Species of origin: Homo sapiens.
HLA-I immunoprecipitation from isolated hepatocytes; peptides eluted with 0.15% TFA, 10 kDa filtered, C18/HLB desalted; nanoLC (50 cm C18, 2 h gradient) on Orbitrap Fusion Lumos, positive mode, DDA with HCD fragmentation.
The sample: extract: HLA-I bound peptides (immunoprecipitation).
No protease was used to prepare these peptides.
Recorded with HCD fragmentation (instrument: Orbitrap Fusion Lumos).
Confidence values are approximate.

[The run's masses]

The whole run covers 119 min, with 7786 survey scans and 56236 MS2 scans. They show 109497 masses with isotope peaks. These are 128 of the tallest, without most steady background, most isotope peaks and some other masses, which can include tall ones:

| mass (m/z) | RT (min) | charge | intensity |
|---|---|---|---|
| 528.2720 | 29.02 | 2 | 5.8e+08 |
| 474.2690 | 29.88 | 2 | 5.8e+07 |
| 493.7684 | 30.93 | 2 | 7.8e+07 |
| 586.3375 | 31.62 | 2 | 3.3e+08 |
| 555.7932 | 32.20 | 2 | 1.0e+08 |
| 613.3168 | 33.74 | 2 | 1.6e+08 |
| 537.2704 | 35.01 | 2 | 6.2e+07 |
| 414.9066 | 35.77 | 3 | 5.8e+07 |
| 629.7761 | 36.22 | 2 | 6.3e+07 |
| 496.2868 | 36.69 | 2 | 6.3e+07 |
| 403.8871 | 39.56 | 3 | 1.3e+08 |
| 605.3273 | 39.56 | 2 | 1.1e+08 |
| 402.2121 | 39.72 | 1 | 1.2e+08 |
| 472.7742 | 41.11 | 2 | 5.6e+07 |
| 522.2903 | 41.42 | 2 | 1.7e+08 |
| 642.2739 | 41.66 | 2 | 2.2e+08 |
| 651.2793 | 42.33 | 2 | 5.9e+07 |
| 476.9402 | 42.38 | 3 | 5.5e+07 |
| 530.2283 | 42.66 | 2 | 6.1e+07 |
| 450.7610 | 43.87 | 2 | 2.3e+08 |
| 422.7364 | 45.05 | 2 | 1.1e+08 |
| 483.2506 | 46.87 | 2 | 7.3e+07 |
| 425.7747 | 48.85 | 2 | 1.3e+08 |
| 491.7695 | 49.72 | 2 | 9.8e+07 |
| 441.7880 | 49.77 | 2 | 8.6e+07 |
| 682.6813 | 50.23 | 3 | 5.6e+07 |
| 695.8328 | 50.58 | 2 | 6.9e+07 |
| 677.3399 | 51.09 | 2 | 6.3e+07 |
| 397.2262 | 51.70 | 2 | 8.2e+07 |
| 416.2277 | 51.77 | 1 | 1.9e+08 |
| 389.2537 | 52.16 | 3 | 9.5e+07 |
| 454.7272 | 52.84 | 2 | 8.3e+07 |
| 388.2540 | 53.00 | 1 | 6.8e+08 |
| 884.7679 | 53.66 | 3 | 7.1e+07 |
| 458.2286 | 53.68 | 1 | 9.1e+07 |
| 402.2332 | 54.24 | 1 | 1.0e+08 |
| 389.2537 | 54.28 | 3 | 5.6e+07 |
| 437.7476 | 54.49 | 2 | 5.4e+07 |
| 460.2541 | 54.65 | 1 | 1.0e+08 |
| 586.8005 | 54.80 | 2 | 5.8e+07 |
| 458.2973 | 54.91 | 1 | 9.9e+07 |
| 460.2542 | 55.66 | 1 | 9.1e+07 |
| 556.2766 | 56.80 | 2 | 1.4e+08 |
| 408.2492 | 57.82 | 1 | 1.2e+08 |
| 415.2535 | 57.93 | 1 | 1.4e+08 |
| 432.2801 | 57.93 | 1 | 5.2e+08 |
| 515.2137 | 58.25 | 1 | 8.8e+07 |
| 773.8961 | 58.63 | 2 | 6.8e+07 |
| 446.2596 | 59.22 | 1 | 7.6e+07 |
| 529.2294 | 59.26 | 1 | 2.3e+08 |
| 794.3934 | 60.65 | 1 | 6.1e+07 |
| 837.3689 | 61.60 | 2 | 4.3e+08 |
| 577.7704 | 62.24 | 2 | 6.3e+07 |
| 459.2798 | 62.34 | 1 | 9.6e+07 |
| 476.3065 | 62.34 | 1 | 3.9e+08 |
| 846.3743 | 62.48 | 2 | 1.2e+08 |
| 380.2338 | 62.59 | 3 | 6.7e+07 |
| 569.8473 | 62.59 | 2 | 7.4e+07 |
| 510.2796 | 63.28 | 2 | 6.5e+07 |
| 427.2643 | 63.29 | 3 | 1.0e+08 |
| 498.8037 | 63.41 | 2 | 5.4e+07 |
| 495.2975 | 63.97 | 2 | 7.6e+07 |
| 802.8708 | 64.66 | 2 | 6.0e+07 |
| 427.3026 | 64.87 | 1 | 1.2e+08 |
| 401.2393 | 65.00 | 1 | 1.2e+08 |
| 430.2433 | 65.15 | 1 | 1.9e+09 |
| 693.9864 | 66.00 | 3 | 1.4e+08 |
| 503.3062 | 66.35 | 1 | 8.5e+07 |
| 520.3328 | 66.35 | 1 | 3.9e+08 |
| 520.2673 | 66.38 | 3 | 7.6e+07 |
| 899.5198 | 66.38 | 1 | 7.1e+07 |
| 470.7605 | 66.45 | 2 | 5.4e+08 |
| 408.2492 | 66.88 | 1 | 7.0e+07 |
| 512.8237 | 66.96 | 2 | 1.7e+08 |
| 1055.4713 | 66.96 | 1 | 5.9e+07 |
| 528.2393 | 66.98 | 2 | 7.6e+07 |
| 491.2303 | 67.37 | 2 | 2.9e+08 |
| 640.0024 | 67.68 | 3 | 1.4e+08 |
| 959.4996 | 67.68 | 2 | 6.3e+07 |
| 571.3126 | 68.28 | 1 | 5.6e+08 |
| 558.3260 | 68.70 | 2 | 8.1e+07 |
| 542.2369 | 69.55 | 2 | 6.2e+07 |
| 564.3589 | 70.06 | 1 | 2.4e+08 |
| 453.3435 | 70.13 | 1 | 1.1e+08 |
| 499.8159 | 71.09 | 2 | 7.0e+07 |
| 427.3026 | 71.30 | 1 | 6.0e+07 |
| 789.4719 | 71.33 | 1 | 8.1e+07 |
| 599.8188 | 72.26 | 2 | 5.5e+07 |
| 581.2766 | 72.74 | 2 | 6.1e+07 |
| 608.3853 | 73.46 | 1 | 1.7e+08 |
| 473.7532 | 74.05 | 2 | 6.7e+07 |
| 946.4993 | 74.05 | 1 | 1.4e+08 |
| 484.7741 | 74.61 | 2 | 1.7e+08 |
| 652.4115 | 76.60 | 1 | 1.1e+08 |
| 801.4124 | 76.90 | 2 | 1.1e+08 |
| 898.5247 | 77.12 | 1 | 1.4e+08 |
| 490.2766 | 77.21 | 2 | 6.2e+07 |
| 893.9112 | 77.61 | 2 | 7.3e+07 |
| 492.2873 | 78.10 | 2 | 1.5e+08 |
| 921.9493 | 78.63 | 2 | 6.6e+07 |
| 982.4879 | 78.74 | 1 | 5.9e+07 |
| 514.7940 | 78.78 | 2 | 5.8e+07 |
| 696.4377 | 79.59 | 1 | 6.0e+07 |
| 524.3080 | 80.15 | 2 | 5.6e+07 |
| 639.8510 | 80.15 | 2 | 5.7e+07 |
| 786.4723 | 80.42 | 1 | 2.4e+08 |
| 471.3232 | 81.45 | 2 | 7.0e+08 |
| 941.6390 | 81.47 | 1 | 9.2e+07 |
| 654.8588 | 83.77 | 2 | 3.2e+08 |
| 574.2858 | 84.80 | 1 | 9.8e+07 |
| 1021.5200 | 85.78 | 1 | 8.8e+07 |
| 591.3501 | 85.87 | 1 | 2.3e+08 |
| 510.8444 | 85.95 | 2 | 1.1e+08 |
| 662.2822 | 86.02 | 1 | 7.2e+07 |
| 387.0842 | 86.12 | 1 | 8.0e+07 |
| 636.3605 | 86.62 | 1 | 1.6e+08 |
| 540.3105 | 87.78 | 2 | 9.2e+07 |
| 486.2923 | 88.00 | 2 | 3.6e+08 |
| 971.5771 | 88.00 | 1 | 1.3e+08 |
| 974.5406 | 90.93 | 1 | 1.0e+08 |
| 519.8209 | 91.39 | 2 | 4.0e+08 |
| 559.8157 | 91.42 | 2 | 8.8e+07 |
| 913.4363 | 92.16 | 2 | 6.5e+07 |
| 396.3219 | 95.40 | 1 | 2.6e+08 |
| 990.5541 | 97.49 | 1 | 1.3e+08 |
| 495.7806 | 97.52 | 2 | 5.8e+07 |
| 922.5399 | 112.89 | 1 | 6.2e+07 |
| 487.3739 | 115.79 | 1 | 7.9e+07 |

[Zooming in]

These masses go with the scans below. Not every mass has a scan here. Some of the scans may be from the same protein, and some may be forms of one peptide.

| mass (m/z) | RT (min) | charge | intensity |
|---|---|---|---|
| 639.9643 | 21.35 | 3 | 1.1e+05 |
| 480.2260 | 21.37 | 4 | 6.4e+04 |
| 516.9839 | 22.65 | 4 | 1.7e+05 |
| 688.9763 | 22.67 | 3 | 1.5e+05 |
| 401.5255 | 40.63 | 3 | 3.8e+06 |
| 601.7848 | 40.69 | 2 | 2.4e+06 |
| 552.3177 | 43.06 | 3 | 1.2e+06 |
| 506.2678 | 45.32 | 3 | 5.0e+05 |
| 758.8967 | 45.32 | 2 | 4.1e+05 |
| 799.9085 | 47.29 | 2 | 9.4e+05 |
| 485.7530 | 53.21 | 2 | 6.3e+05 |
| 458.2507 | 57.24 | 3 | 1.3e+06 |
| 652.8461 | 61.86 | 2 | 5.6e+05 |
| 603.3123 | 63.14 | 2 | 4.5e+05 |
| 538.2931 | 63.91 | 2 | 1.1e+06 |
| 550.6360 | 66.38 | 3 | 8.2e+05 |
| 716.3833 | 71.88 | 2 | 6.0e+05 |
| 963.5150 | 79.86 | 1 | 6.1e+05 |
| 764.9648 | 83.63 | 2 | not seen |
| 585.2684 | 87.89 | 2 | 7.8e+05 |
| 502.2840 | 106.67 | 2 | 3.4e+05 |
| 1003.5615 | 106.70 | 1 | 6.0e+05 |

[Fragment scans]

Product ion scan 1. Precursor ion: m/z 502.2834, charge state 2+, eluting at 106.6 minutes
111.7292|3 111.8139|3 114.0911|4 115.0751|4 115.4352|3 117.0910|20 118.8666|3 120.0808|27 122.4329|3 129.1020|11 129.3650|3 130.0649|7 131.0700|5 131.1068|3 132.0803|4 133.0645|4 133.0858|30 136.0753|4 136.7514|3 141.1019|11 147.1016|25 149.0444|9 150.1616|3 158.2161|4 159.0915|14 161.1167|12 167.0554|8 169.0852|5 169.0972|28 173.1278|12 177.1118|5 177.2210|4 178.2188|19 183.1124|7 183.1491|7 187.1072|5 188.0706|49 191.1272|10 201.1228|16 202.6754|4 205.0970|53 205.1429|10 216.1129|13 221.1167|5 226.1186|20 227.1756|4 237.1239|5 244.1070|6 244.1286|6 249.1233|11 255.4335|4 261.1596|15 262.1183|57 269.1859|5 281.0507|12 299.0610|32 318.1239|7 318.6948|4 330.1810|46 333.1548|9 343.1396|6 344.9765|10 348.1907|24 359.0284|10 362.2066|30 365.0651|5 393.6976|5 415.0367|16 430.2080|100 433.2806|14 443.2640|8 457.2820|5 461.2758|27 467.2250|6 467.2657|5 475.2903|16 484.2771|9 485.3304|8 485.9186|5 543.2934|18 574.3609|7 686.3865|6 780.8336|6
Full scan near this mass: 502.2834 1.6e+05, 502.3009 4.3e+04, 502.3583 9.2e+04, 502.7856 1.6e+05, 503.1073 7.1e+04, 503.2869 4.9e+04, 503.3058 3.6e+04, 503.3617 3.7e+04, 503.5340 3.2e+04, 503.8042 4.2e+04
Plausible peptides:
1) VTFLLPAGW 99%
Protein: Cytochrome c oxidase subunit 8A, mitochondrial (COX8A, P10176)
Fragment annotation:
120.0808 → imm F
159.0915 → imm W
173.1278 → a2
183.1124 → b2-H2O
201.1228 → b2
205.0970 → y1
226.1186 → PAG internal
244.1070 → y2-H2O
262.1183 → y2
330.1810 → b3-H2O
333.1548 → y3
348.1907 → b3
362.2066 → TFL internal
430.2080 → y4
433.2806 → a4
443.2640 → b4-H2O
461.2758 → b4
475.2903 → TFLL internal
543.2934 → y5
574.3609 → b5

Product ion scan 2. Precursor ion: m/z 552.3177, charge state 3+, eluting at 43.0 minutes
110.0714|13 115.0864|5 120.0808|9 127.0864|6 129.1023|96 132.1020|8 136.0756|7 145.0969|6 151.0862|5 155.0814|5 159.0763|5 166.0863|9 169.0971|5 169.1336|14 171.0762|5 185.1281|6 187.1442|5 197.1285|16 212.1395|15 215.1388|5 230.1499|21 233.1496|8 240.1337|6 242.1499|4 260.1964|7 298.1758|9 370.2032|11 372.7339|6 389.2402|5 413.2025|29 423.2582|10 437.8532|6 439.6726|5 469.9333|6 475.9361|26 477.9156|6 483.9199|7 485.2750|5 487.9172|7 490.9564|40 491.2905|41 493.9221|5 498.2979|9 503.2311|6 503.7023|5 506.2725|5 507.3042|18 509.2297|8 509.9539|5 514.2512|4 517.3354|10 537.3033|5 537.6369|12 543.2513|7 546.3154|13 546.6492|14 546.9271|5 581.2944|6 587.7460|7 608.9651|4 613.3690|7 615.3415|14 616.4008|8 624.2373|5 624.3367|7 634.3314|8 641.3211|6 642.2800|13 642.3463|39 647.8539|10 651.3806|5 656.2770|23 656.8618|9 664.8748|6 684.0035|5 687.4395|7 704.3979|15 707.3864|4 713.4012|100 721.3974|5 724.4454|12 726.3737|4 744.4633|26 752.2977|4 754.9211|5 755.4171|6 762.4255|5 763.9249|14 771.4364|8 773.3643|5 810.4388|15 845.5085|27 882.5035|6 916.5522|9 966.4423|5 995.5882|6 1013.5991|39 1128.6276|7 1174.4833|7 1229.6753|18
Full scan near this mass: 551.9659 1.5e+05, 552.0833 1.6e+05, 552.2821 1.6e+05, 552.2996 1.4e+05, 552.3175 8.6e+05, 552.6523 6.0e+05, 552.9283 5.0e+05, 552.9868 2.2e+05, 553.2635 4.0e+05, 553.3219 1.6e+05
Plausible peptides:
1) KTPVTDPATGAVKEKI 99%
Protein: Very long-chain specific acyl-CoA dehydrogenase, mitochondrial (ACADVL, P49748)
Fragment annotation:
132.1020 → y1
159.0763 → TG internal
169.0971 → PA internal
169.1336 → PV-CO internal
197.1285 → PV internal
212.1395 → b2-H2O
230.1499 → b2
260.1964 → y2
298.1758 → TPV internal
370.2032 → b7^2+
372.7339 → y7^2+
389.2402 → y3
413.2025 → PVTD internal
423.2582 → y8^2+
475.9361 → y14^3+
498.2979 → y10-H2O^2+
507.3042 → y10^2+
517.3354 → y4
546.3154 → precursor-H2O^3+
546.6492 → precursor-H2O^3+ 13C
581.2944 → PVTDPA internal
615.3415 → y12^2+
616.4008 → y5
624.3367 → b6-H2O
642.3463 → b6
664.8748 → y13^2+
687.4395 → y6
704.3979 → y14-H2O^2+
713.4012 → y14^2+
744.4633 → y7
754.9211 → y15-H2O^2+
755.4171 → y15-NH3^2+
762.4255 → b15^2+
763.9249 → y15^2+
810.4388 → b8
845.5085 → y8
916.5522 → y9
995.5882 → y10-H2O
1013.5991 → y10
1128.6276 → y11
1229.6753 → y12

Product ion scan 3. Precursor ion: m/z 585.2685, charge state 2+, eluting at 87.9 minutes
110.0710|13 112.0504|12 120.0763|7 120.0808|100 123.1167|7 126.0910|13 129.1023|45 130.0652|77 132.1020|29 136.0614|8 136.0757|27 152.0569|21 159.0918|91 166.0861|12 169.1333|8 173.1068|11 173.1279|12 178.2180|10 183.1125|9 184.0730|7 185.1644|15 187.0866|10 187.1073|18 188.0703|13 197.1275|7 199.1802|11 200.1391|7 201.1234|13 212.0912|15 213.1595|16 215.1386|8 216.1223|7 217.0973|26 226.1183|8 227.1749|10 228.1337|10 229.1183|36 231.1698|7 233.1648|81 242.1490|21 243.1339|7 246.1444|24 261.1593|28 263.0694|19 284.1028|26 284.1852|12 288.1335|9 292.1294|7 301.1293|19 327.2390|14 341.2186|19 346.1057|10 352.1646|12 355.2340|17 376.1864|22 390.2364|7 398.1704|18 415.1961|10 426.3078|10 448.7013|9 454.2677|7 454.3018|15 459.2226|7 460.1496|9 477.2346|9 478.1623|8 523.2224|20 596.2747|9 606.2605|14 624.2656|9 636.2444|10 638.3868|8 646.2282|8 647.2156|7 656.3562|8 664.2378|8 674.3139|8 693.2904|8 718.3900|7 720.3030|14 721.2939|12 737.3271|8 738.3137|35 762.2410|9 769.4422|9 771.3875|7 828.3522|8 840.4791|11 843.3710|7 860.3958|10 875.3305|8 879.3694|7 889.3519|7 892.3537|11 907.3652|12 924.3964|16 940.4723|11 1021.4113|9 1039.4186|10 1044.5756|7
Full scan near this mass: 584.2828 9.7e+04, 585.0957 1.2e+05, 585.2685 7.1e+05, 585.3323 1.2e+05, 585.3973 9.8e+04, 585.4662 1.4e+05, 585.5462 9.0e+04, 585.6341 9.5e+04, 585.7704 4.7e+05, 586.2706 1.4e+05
Plausible peptides:
1) FLDM[+15.9949]TNWNL 99%
Protein: Protein ILRUN (ILRUN, Q9H6K1)
Fragment annotation:
120.0808 → imm F
132.1020 → y1
159.0918 → imm W
228.1337 → y2-H2O
229.1183 → y2-NH3
233.1648 → a2
246.1444 → y2
261.1593 → b2
376.1864 → b3
415.1961 → y3-NH3
459.2226 → b4-CH4SO
478.1623 → DM[+15.9949]TN internal
523.2224 → b4
596.2747 → a5
606.2605 → b5-H2O
624.2656 → b5
674.3139 → b6-CH4SO
720.3030 → b6-H2O
738.3137 → b6
860.3958 → b7-CH4SO
892.3537 → y7-NH3
907.3652 → b7-NH3
924.3964 → b7
1021.4113 → b8-NH3

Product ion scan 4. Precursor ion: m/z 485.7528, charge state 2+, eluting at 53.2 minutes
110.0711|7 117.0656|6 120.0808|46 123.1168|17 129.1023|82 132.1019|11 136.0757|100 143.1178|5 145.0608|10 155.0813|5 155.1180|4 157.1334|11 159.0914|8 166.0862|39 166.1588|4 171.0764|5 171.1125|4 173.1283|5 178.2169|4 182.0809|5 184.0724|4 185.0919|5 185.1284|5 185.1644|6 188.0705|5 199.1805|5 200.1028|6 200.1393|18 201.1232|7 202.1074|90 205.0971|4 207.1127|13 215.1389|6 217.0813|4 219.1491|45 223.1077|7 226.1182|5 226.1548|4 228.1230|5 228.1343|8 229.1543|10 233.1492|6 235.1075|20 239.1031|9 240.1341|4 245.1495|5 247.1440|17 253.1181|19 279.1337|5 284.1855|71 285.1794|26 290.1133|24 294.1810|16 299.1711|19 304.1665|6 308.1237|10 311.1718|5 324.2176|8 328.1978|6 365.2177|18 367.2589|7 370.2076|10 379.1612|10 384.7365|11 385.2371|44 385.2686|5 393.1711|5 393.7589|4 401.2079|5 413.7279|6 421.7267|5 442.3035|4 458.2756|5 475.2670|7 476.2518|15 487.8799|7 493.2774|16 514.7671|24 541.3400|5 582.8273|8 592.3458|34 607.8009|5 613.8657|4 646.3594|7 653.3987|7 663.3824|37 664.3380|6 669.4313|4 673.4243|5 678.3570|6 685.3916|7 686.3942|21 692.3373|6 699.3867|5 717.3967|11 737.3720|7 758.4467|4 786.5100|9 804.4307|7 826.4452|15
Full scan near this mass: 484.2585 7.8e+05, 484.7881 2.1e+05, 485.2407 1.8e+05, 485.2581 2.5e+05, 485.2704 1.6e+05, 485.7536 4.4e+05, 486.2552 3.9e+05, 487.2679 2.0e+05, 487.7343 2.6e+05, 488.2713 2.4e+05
Plausible peptides:
1) GSYAVQAKF 99%
Protein: Ezrin (EZR, P15311)
Fragment annotation:
117.0656 → a2
120.0808 → imm F
136.0757 → imm Y
145.0608 → b2
166.0862 → y1
247.1440 → y4^2+
290.1133 → b3-H2O
294.1810 → y2
299.1711 → AVQ internal
308.1237 → b3
328.1978 → QAK internal
365.2177 → y3
370.2076 → AVQA internal
379.1612 → b4
413.7279 → y7^2+
475.2670 → y4-H2O
476.2518 → y4-NH3
493.2774 → y4
592.3458 → y5
646.3594 → y6-NH3
663.3824 → y6
826.4452 → y7

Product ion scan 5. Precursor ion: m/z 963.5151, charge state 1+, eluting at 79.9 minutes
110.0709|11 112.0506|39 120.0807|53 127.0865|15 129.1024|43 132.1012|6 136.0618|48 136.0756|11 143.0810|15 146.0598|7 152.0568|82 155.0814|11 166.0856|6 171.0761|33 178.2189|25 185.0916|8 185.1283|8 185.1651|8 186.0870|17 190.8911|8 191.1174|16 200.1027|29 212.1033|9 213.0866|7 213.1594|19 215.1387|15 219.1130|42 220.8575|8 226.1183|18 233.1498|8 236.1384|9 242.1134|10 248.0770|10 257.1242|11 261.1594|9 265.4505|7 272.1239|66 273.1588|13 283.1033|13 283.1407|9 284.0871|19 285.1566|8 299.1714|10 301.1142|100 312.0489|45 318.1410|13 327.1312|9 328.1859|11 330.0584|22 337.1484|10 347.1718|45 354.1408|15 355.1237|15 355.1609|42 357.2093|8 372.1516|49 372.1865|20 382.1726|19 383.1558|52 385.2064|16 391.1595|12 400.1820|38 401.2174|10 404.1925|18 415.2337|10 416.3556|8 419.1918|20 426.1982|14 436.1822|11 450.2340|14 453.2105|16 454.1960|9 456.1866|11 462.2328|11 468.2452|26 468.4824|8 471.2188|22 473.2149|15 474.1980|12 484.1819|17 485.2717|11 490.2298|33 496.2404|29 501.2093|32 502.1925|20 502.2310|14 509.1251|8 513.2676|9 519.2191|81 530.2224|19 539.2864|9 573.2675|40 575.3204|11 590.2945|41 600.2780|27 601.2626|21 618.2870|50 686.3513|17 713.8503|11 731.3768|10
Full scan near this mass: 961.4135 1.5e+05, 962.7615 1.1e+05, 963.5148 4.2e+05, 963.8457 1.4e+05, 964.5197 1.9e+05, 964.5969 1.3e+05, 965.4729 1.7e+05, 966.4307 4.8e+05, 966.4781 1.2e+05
Plausible peptides:
1) FAQGDVITL 99%
Protein: BAR/IMD domain-containing adapter protein 2-like 1 (BAIAP2L1, Q9UHR4)
Fragment annotation:
120.0807 → imm F
132.1012 → y1
191.1174 → a2
215.1387 → y2-H2O
219.1130 → b2
233.1498 → y2
257.1242 → AQG internal
272.1239 → GDV internal
301.1142 → QGD internal
328.1859 → DVI internal
347.1718 → b3
372.1516 → AQGD internal
385.2064 → GDVI internal
400.1820 → QGDV internal
404.1925 → b4
501.2093 → b5-H2O
502.1925 → b5-NH3
519.2191 → b5
590.2945 → a6
600.2780 → b6-H2O
601.2626 → b6-NH3
618.2870 → b6
731.3768 → b7

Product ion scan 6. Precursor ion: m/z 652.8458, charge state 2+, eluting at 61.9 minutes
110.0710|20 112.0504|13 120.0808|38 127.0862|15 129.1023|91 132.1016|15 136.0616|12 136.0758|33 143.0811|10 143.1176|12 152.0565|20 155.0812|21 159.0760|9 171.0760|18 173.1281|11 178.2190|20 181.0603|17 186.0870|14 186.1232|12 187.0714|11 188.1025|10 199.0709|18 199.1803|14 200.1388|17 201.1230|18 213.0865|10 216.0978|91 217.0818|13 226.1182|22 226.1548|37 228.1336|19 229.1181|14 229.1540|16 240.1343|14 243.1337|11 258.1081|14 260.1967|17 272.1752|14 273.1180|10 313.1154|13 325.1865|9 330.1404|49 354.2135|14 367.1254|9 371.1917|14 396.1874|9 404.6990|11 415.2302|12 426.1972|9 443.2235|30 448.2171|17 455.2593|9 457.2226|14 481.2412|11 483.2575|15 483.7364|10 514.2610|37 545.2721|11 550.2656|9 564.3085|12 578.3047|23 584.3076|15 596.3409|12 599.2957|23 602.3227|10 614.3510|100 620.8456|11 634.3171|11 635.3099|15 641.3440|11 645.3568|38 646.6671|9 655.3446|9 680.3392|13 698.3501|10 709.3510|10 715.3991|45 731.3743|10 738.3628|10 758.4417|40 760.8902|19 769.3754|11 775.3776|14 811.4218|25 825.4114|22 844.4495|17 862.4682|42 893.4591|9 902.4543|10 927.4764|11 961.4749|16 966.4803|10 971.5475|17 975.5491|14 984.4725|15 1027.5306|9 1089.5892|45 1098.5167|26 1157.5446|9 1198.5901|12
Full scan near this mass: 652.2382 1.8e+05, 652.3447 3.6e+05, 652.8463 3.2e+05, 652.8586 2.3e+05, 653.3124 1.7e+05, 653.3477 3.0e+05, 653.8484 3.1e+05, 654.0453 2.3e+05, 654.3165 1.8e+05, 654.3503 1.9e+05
Plausible peptides:
1) SQNLFTPKQEI 99%
Protein: Dolichyl-diphosphooligosaccharide--protein glycosyltransferase subunit 2 (RPN2, P04844)
Fragment annotation:
120.0808 → imm F
132.1016 → y1
188.1025 → a2
199.0709 → b2-NH3
216.0978 → b2
243.1337 → y2-H2O
313.1154 → b3-NH3
330.1404 → b3
354.2135 → PKQ internal
371.1917 → y3-H2O
415.2302 → a4
426.1972 → b4-NH3
443.2235 → b4
455.2593 → TPKQ internal
483.2575 → PKQE internal
514.2610 → b9-NH3^2+
596.3409 → y5-H2O
614.3510 → y5
715.3991 → y6
844.4495 → y7-H2O
862.4682 → y7
975.5491 → y8
1089.5892 → y9

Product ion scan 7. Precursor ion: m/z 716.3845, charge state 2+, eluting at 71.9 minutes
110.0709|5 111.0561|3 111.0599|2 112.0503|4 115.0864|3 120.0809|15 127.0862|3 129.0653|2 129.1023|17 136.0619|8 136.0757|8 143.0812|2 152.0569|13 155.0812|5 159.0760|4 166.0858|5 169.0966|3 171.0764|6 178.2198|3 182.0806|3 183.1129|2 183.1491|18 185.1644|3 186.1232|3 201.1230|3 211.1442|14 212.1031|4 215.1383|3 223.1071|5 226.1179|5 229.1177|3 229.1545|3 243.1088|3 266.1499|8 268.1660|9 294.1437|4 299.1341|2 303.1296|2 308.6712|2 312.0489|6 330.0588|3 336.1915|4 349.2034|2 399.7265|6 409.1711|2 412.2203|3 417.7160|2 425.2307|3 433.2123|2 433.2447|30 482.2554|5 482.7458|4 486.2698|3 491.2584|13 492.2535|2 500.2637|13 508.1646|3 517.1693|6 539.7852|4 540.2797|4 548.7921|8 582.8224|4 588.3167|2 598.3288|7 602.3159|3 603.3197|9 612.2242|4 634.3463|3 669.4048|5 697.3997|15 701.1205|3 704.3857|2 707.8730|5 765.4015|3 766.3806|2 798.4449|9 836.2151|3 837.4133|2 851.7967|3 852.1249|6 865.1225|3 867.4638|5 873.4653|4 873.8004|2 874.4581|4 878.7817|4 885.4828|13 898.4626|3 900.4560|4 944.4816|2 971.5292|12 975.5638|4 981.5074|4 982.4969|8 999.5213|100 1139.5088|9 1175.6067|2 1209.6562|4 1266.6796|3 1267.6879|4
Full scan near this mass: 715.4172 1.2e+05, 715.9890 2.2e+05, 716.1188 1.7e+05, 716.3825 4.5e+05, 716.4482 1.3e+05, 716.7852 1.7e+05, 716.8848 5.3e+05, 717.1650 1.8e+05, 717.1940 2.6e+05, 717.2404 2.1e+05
Plausible peptides:
1) VERGGVVTSNPLGF 99%
Protein: Very long-chain specific acyl-CoA dehydrogenase, mitochondrial (ACADVL, P49748)
Fragment annotation:
120.0809 → imm F
166.0858 → y1
183.1491 → PL-CO internal
201.1230 → a2
211.1442 → PL internal
212.1031 → NP internal
223.1071 → y2
229.1177 → b2
268.1660 → PLG internal
299.1341 → SNP internal
303.1296 → TSN internal
336.1915 → y3
349.2034 → b7^2+
399.7265 → b8^2+
412.2203 → SNPL internal
433.2447 → y4
491.2584 → b10-H2O^2+
500.2637 → b10^2+
539.7852 → b11-H2O^2+
540.2797 → b11-NH3^2+
548.7921 → b11^2+
598.3288 → b6
669.4048 → a7
697.3997 → b7
707.8730 → precursor-NH3^2+
798.4449 → b8
867.4638 → b9-H2O
885.4828 → b9
971.5292 → a10
981.5074 → b10-H2O
982.4969 → b10-NH3
999.5213 → b10
1209.6562 → b12
1266.6796 → b13
1267.6879 → b13 13C

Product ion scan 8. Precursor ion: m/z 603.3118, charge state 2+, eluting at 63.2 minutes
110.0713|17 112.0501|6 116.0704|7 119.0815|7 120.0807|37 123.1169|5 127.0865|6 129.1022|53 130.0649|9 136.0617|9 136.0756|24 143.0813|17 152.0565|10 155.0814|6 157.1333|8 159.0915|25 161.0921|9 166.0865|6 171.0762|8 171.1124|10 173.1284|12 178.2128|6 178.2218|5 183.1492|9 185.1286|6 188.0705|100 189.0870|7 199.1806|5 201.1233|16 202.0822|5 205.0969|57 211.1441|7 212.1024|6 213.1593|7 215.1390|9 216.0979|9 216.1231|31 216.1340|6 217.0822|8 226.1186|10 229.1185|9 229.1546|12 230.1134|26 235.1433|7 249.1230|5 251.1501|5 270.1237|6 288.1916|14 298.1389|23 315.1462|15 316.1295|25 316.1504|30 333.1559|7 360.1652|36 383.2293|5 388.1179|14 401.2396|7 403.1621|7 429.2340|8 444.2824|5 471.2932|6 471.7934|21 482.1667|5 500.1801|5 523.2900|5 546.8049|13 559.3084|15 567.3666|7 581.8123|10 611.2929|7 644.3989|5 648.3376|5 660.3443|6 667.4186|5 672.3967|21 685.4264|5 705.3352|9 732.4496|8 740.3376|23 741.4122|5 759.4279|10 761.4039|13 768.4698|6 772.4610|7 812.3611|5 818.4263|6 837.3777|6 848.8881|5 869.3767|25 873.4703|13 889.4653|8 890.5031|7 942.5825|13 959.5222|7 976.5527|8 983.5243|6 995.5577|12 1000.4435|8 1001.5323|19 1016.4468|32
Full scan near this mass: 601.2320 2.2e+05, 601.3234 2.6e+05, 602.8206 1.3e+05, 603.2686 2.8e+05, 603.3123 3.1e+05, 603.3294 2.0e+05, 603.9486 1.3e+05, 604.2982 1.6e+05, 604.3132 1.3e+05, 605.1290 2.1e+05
Plausible peptides:
1) KTLTDISNQW 99%
Protein: Nesprin-2 (SYNE2, Q8WXH0)
Fragment annotation:
159.0915 → imm W
205.0969 → y1
315.1462 → y2-H2O
316.1295 → y2-NH3
333.1559 → y2
444.2824 → b4
559.3084 → b5
644.3989 → a6
672.3967 → b6
741.4122 → b7-H2O
759.4279 → b7
873.4703 → b8
983.5243 → b9-H2O
1001.5323 → b9

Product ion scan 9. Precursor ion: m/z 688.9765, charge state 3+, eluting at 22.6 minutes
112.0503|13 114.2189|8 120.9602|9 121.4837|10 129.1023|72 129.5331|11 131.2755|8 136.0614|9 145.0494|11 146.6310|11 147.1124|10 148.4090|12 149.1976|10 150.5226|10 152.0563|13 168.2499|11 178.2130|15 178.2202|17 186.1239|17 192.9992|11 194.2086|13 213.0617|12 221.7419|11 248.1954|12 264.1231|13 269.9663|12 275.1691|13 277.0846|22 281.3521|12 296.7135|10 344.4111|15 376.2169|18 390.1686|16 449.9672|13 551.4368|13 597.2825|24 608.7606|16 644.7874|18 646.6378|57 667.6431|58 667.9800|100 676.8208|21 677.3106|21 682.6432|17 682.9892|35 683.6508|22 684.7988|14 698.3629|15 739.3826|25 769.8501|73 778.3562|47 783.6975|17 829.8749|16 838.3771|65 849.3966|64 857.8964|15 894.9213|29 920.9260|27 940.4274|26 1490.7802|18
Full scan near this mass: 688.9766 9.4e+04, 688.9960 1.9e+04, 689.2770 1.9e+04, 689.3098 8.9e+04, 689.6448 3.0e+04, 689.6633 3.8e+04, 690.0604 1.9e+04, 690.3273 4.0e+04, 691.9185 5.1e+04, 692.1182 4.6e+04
Plausible peptides:
1) M[+15.9949]ELHGEGSSSGKATGDETGAK 99%
Protein: Small ribosomal subunit protein eS1 (RPS3A, P61247)
Fragment annotation:
129.1023 → y1-H2O
147.1124 → y1
275.1691 → y3
277.0846 → b2
376.2169 → y4
390.1686 → b3
608.7606 → b12^2+
667.6431 → precursor-CH4SO^3+
667.9800 → precursor-CH4SO^3+ 13C
676.8208 → y15^2+
677.3106 → y7
769.8501 → y17^2+
778.3562 → y8
829.8749 → y18-NH3^2+
838.3771 → y18^2+
849.3966 → y9
894.9213 → y19^2+

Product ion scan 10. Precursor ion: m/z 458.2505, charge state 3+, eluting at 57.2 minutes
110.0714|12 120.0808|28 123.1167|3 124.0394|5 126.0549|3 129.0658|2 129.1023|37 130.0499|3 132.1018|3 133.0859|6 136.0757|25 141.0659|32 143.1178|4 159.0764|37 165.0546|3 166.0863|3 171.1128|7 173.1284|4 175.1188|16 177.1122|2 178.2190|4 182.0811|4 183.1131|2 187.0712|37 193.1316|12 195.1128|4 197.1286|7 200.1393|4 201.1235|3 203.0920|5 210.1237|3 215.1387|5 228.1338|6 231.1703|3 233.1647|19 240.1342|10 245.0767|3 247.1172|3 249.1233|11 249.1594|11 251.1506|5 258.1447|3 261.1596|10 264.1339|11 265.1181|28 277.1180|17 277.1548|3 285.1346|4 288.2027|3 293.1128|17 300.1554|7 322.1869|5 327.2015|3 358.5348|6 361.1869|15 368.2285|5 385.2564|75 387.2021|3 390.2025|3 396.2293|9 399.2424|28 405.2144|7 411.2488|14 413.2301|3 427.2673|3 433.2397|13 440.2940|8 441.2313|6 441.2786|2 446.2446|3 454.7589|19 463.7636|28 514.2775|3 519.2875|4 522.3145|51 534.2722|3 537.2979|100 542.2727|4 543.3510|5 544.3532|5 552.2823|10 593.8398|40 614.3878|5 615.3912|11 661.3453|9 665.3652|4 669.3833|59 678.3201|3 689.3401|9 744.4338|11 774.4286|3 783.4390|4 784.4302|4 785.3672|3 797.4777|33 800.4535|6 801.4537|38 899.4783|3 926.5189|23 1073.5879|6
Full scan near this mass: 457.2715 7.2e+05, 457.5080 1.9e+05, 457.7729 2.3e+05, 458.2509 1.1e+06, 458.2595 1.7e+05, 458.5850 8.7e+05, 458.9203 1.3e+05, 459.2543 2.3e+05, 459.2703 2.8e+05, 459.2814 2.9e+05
Plausible peptides:
1) GEIFEKFHPIR 99%
Protein: NADH dehydrogenase [ubiquinone] 1 subunit C2 (NDUFC2, O95298)
Fragment annotation:
110.0714 → imm H
120.0808 → imm F
159.0764 → a2
175.1188 → y1
187.0712 → b2
193.1316 → y3^2+
233.1647 → IF-CO internal
240.1342 → EK-H2O internal
249.1233 → FE-CO internal
258.1447 → EK internal
261.1596 → IF internal
277.1180 → FE internal
285.1346 → FH internal
288.2027 → y2
300.1554 → b3
358.5348 → y8^3+
368.2285 → y3-NH3
385.2564 → y3
387.2021 → FEK-H2O internal
390.2025 → EIF internal
396.2293 → y9^3+
399.2424 → y6^2+
405.2144 → FEK internal
413.2301 → KFH internal
454.7589 → y7-H2O^2+
463.7636 → y7^2+
522.3145 → y4
534.2722 → b9-H2O^2+
537.2979 → y8^2+
542.2727 → EKFH internal
552.2823 → FEKF internal
593.8398 → y9^2+
669.3833 → y5
797.4777 → y6
926.5189 → y7
1073.5879 → y8

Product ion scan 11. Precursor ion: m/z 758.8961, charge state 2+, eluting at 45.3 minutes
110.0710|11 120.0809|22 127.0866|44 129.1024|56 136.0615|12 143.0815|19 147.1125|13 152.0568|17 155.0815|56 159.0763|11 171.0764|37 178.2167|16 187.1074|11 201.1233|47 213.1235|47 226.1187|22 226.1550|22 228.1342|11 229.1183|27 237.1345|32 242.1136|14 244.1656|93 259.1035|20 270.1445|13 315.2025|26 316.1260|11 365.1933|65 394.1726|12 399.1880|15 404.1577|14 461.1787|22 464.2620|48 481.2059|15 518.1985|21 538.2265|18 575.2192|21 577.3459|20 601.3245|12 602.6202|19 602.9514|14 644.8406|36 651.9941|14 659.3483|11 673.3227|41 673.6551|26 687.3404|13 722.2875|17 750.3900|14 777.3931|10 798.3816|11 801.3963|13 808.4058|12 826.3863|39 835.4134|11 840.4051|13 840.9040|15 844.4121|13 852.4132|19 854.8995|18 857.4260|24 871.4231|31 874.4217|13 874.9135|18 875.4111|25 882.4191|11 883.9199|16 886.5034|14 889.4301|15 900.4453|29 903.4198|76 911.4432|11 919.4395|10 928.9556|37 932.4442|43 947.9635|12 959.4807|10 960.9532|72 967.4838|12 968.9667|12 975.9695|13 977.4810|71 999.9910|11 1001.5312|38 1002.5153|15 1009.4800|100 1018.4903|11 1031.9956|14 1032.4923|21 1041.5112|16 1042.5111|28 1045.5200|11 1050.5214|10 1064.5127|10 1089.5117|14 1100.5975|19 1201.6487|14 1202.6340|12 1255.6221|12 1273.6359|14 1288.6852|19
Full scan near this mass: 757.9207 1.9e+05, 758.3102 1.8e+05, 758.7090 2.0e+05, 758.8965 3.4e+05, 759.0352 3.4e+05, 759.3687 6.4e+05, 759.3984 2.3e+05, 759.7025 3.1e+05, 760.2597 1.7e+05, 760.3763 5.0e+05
Plausible peptides:
1) DLSTVDKDQSIAPK 99%
Protein: Dolichyl-diphosphooligosaccharide--protein glycosyltransferase subunit 2 (RPN2, P04844)
Fragment annotation:
129.1024 → y1-H2O
147.1125 → y1
201.1233 → a2
226.1550 → y2-H2O
229.1183 → b2
244.1656 → y2
315.2025 → y3
399.1880 → b4-H2O
601.3245 → y11^2+
644.8406 → y12^2+
750.3900 → precursor-NH3^2+
874.4217 → b8
886.5034 → y8
1001.5312 → y9
1089.5117 → b10
1100.5975 → y10
1201.6487 → y11
1255.6221 → b12-H2O
1273.6359 → b12
1288.6852 → y12

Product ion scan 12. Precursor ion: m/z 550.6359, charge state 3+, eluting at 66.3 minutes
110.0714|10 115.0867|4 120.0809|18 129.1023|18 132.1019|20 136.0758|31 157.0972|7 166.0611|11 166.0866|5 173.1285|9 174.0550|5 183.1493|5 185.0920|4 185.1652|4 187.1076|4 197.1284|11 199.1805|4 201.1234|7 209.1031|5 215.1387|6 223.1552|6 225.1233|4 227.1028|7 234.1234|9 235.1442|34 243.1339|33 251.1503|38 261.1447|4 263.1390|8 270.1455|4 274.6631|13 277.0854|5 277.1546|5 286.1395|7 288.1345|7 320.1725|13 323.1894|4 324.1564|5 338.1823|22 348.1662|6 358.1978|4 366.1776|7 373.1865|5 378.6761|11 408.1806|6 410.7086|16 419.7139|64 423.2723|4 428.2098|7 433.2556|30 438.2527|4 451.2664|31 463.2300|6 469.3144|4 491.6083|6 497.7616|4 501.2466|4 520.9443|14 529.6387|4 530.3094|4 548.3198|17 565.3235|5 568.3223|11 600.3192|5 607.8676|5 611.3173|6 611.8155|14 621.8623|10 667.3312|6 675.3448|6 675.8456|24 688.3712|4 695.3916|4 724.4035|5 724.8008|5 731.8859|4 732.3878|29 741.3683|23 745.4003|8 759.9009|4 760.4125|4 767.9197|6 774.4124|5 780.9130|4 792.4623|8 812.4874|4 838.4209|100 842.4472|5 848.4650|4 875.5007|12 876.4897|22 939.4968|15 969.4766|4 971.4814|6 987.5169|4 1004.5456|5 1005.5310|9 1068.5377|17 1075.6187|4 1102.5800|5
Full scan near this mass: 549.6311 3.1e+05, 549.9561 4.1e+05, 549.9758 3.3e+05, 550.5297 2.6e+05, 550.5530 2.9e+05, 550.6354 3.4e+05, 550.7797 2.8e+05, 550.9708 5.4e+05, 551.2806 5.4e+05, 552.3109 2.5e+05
Plausible peptides:
1) IHSLPPEGKLGIM[+15.9949]EL 99%
Protein: Cytochrome c oxidase subunit 8A, mitochondrial (COX8A, P10176)
Fragment annotation:
110.0714 → imm H
132.1019 → y1
223.1552 → a2
243.1339 → y2-H2O
251.1503 → b2
261.1447 → y2
274.6631 → b5^2+
320.1725 → b3-H2O
323.1894 → b6^2+
324.1564 → PPE internal
338.1823 → b3
408.1806 → y3
423.2723 → a4
433.2556 → b4-H2O
451.2664 → b4
530.3094 → b5-H2O
548.3198 → b5
565.3235 → b11^2+
568.3223 → y11-CH4SO^2+
600.3192 → y11^2+
621.8623 → b12^2+
759.9009 → b14^2+
774.4124 → b7
812.4874 → y8-CH4SO
876.4897 → y8
987.5169 → y9-H2O
1005.5310 → y9
1102.5800 → y10

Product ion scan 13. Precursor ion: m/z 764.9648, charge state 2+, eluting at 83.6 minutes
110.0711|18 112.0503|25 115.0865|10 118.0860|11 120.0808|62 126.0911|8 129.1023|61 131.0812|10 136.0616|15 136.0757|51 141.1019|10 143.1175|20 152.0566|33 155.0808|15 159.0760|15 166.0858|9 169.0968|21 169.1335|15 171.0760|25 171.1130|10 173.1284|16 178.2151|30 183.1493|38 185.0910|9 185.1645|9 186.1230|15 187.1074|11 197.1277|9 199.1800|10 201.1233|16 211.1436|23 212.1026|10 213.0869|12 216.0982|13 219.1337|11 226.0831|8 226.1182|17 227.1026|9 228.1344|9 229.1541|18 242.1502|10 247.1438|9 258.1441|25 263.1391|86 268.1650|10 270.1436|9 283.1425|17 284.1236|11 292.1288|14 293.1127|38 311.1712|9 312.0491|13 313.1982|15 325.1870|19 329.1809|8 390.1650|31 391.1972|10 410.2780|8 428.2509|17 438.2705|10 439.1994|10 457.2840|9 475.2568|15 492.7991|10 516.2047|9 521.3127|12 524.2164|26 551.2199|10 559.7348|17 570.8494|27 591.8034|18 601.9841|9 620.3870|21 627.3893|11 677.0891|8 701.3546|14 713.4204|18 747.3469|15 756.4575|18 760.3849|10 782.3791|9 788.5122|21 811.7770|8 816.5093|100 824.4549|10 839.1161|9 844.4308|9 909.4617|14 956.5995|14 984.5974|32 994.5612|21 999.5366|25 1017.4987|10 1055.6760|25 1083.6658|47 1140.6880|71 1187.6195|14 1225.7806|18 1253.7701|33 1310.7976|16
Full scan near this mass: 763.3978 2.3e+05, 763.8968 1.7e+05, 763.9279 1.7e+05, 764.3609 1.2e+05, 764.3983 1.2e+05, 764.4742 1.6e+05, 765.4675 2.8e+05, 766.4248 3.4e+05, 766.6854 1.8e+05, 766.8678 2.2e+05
Plausible peptides:
1) VGRPPLPVPAVGIGTV 99%
Protein: 2-oxoadipate dehydrogenase complex component E1 (DHTKD1, Q96HY7)
Fragment annotation:
118.0860 → y1
129.1023 → a2
201.1233 → y2-H2O
219.1337 → y2
228.1344 → AVG internal
258.1441 → y3-H2O
268.1650 → VPA internal
313.1982 → b3
325.1870 → PAVG internal
329.1809 → GIGT internal
428.2509 → y5-H2O
438.2705 → PAVGI internal
457.2840 → b9^2+
492.7991 → b10^2+
570.8494 → b12^2+
620.3870 → b6
627.3893 → b13^2+
713.4204 → y8
756.4575 → precursor-NH3^2+
788.5122 → a8
816.5093 → b8
956.5995 → a10
984.5974 → b10
1055.6760 → a11
1083.6658 → b11
1140.6880 → b12
1225.7806 → a13
1253.7701 → b13
1310.7976 → b14

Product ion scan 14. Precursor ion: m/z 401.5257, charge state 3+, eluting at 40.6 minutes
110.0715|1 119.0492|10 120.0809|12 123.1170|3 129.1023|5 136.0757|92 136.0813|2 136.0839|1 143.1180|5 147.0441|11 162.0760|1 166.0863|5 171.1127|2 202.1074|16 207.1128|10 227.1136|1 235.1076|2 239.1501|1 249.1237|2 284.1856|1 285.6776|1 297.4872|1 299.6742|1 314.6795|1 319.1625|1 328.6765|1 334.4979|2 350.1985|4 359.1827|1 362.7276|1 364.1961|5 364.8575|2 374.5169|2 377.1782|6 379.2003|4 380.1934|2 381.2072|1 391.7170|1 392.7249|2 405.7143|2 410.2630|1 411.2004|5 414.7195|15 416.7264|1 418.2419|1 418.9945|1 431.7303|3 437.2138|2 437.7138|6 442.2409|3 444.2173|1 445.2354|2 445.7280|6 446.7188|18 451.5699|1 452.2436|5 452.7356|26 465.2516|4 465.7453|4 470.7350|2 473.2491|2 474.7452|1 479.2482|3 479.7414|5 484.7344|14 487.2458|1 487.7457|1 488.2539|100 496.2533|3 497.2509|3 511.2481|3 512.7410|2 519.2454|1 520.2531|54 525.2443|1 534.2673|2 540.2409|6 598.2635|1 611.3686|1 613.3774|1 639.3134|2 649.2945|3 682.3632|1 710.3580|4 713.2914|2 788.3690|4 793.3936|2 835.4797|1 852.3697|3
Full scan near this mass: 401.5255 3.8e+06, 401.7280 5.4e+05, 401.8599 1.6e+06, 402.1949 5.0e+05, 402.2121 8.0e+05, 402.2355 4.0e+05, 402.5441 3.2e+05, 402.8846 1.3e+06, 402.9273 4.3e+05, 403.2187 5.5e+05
Plausible peptides:
1) YAVRDREM[+15.9949]F 99%
Protein: NADH dehydrogenase [ubiquinone] 1 subunit C2 (NDUFC2, O95298) (or a close relative)
Fragment annotation:
120.0809 → imm F
136.0757 → imm Y
166.0863 → y1
207.1128 → a2
235.1076 → b2
249.1237 → y2-CH4SO
380.1934 → precursor-CH4SO^3+
381.2072 → b6^2+
437.2138 → b7-NH3^2+
442.2409 → AVRD internal
445.7280 → b7^2+
452.7356 → y7-CH4SO^2+
473.2491 → b4-NH3
484.7344 → y7^2+
488.2539 → y8-CH4SO^2+
511.2481 → y8-H2O^2+
519.2454 → b8^2+
520.2531 → y8^2+
534.2673 → y4-CH4SO
598.2635 → y4
649.2945 → y5-CH4SO
713.2914 → y5
852.3697 → y6-NH3

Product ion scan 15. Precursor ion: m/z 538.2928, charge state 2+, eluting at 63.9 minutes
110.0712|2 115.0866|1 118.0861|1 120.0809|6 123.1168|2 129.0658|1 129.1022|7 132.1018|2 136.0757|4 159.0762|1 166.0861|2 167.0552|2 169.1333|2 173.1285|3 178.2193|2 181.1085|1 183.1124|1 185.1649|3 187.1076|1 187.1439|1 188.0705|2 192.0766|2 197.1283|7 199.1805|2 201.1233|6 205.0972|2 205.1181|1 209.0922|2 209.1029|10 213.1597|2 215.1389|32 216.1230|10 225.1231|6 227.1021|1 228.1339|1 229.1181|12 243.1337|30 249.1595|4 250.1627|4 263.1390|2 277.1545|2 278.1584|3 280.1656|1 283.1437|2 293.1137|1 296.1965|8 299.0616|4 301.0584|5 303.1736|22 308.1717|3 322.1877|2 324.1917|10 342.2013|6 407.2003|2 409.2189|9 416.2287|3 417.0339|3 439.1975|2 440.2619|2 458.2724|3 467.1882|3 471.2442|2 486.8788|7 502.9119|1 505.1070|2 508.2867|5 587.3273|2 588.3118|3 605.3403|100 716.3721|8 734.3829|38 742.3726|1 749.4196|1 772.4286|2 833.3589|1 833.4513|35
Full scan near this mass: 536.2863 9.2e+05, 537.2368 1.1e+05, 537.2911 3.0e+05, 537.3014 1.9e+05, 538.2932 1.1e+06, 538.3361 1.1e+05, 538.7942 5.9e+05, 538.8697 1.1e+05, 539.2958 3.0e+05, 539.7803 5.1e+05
Plausible peptides:
1) ELVEPVSRF 99%
Protein: Very long-chain specific acyl-CoA dehydrogenase, mitochondrial (ACADVL, P49748)
Fragment annotation:
120.0809 → imm F
166.0861 → y1
169.1333 → PV-CO internal
185.1649 → LV-CO internal
187.1076 → VS internal
197.1283 → PV internal
201.1233 → VE-CO internal
209.0922 → EP-H2O internal
213.1597 → LV internal
215.1389 → a2
225.1231 → b2-H2O
227.1021 → EP internal
229.1181 → VE internal
243.1337 → b2
303.1736 → y5^2+
322.1877 → y2
324.1917 → b3-H2O
342.2013 → b3
409.2189 → y3
440.2619 → PVSR internal
471.2442 → b4
508.2867 → y4
587.3273 → y5-H2O
588.3118 → y5-NH3
605.3403 → y5
716.3721 → y6-H2O
734.3829 → y6
833.4513 → y7

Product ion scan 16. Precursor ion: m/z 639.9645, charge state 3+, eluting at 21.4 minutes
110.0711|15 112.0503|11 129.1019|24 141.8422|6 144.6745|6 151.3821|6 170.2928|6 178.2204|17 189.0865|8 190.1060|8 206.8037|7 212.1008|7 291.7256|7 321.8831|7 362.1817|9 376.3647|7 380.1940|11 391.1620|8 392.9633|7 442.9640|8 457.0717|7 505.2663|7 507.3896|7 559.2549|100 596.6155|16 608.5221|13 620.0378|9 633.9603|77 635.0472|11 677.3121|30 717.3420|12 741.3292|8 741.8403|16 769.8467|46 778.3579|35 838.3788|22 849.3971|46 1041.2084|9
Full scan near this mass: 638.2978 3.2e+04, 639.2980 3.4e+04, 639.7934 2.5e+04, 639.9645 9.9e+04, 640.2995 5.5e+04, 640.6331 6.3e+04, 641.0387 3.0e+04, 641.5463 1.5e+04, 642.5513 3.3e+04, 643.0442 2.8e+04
Compared with scan 9, this peptide measures about 147.04 Da lighter. The peaks in common include that scan's y7, y8, y9, y17^2+ and y18^2+.
Plausible peptides:
1) ELHGEGSSSGKATGDETGAK 90%
Protein: Small ribosomal subunit protein eS1 (RPS3A, P61247)
Fragment annotation:
110.0711 → imm H
129.1019 → y1-H2O
362.1817 → b3-H2O
380.1940 → b3
505.2663 → y5
559.2549 → y18^3+
633.9603 → precursor-H2O^3+
677.3121 → y7
769.8467 → y17^2+
778.3579 → y8
838.3788 → y18^2+
849.3971 → y9

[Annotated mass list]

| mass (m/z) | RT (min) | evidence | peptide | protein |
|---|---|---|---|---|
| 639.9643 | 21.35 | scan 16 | ELHGEGSSSGKATGDETGAK | RPS3A |
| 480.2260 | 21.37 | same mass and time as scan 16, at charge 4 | ELHGEGSSSGKATGDETGAK | RPS3A |
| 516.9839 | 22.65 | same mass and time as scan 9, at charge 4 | M[+15.9949]ELHGEGSSSGKATGDETGAK | RPS3A |
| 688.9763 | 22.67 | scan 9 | M[+15.9949]ELHGEGSSSGKATGDETGAK | RPS3A |
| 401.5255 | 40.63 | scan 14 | YAVRDREM[+15.9949]F | NDUFC2 (or a close relative) |
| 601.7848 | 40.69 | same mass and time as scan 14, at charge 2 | YAVRDREM[+15.9949]F | NDUFC2 (or a close relative) |
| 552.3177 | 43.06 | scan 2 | KTPVTDPATGAVKEKI | ACADVL |
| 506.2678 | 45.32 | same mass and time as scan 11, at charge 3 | DLSTVDKDQSIAPK | RPN2 |
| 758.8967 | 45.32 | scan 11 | DLSTVDKDQSIAPK | RPN2 |
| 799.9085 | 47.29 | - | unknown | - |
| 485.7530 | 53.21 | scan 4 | GSYAVQAKF | EZR |
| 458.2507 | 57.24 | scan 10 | GEIFEKFHPIR | NDUFC2 |
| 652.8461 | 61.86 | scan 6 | SQNLFTPKQEI | RPN2 |
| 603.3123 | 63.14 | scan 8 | KTLTDISNQW | SYNE2 |
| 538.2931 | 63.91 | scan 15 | ELVEPVSRF | ACADVL |
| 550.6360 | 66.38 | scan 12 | IHSLPPEGKLGIM[+15.9949]EL | COX8A |
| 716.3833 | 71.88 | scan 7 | VERGGVVTSNPLGF | ACADVL |
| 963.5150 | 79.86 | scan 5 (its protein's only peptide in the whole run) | FAQGDVITL | BAIAP2L1 (rests on one peptide) |
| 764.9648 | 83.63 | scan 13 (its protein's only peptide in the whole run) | VGRPPLPVPAVGIGTV | DHTKD1 (rests on one peptide) |
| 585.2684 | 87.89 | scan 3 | FLDM[+15.9949]TNWNL | ILRUN |
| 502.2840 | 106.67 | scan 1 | VTFLLPAGW | COX8A |
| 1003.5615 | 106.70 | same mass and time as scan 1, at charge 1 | VTFLLPAGW | COX8A |

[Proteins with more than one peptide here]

- Scans 1 and 12: 2 peptides of Cytochrome c oxidase subunit 8A, mitochondrial (COX8A, P10176). These scans cover residues 26-40 and 49-57 of its 69 residues.
- Scans 2, 7 and 15: 3 peptides of Very long-chain specific acyl-CoA dehydrogenase, mitochondrial (ACADVL, P49748). These scans cover residues 104-112, 264-279 and 642-655 of its 655 residues.
- Scans 6 and 11: 2 peptides of Dolichyl-diphosphooligosaccharide--protein glycosyltransferase subunit 2 (RPN2, P04844). These scans cover residues 379-392 and 516-526 of its 631 residues.
- Scans 9 and 16: 2 peptides of Small ribosomal subunit protein eS1 (RPS3A, P61247). These scans cover residues 229-249 of its 264 residues.
- Scans 10 and 14: 2 peptides of NADH dehydrogenase [ubiquinone] 1 subunit C2 (NDUFC2, O95298). These scans cover residues 82-90 and 109-119 of its 119 residues. 1 of the peptides could also come from a close relative.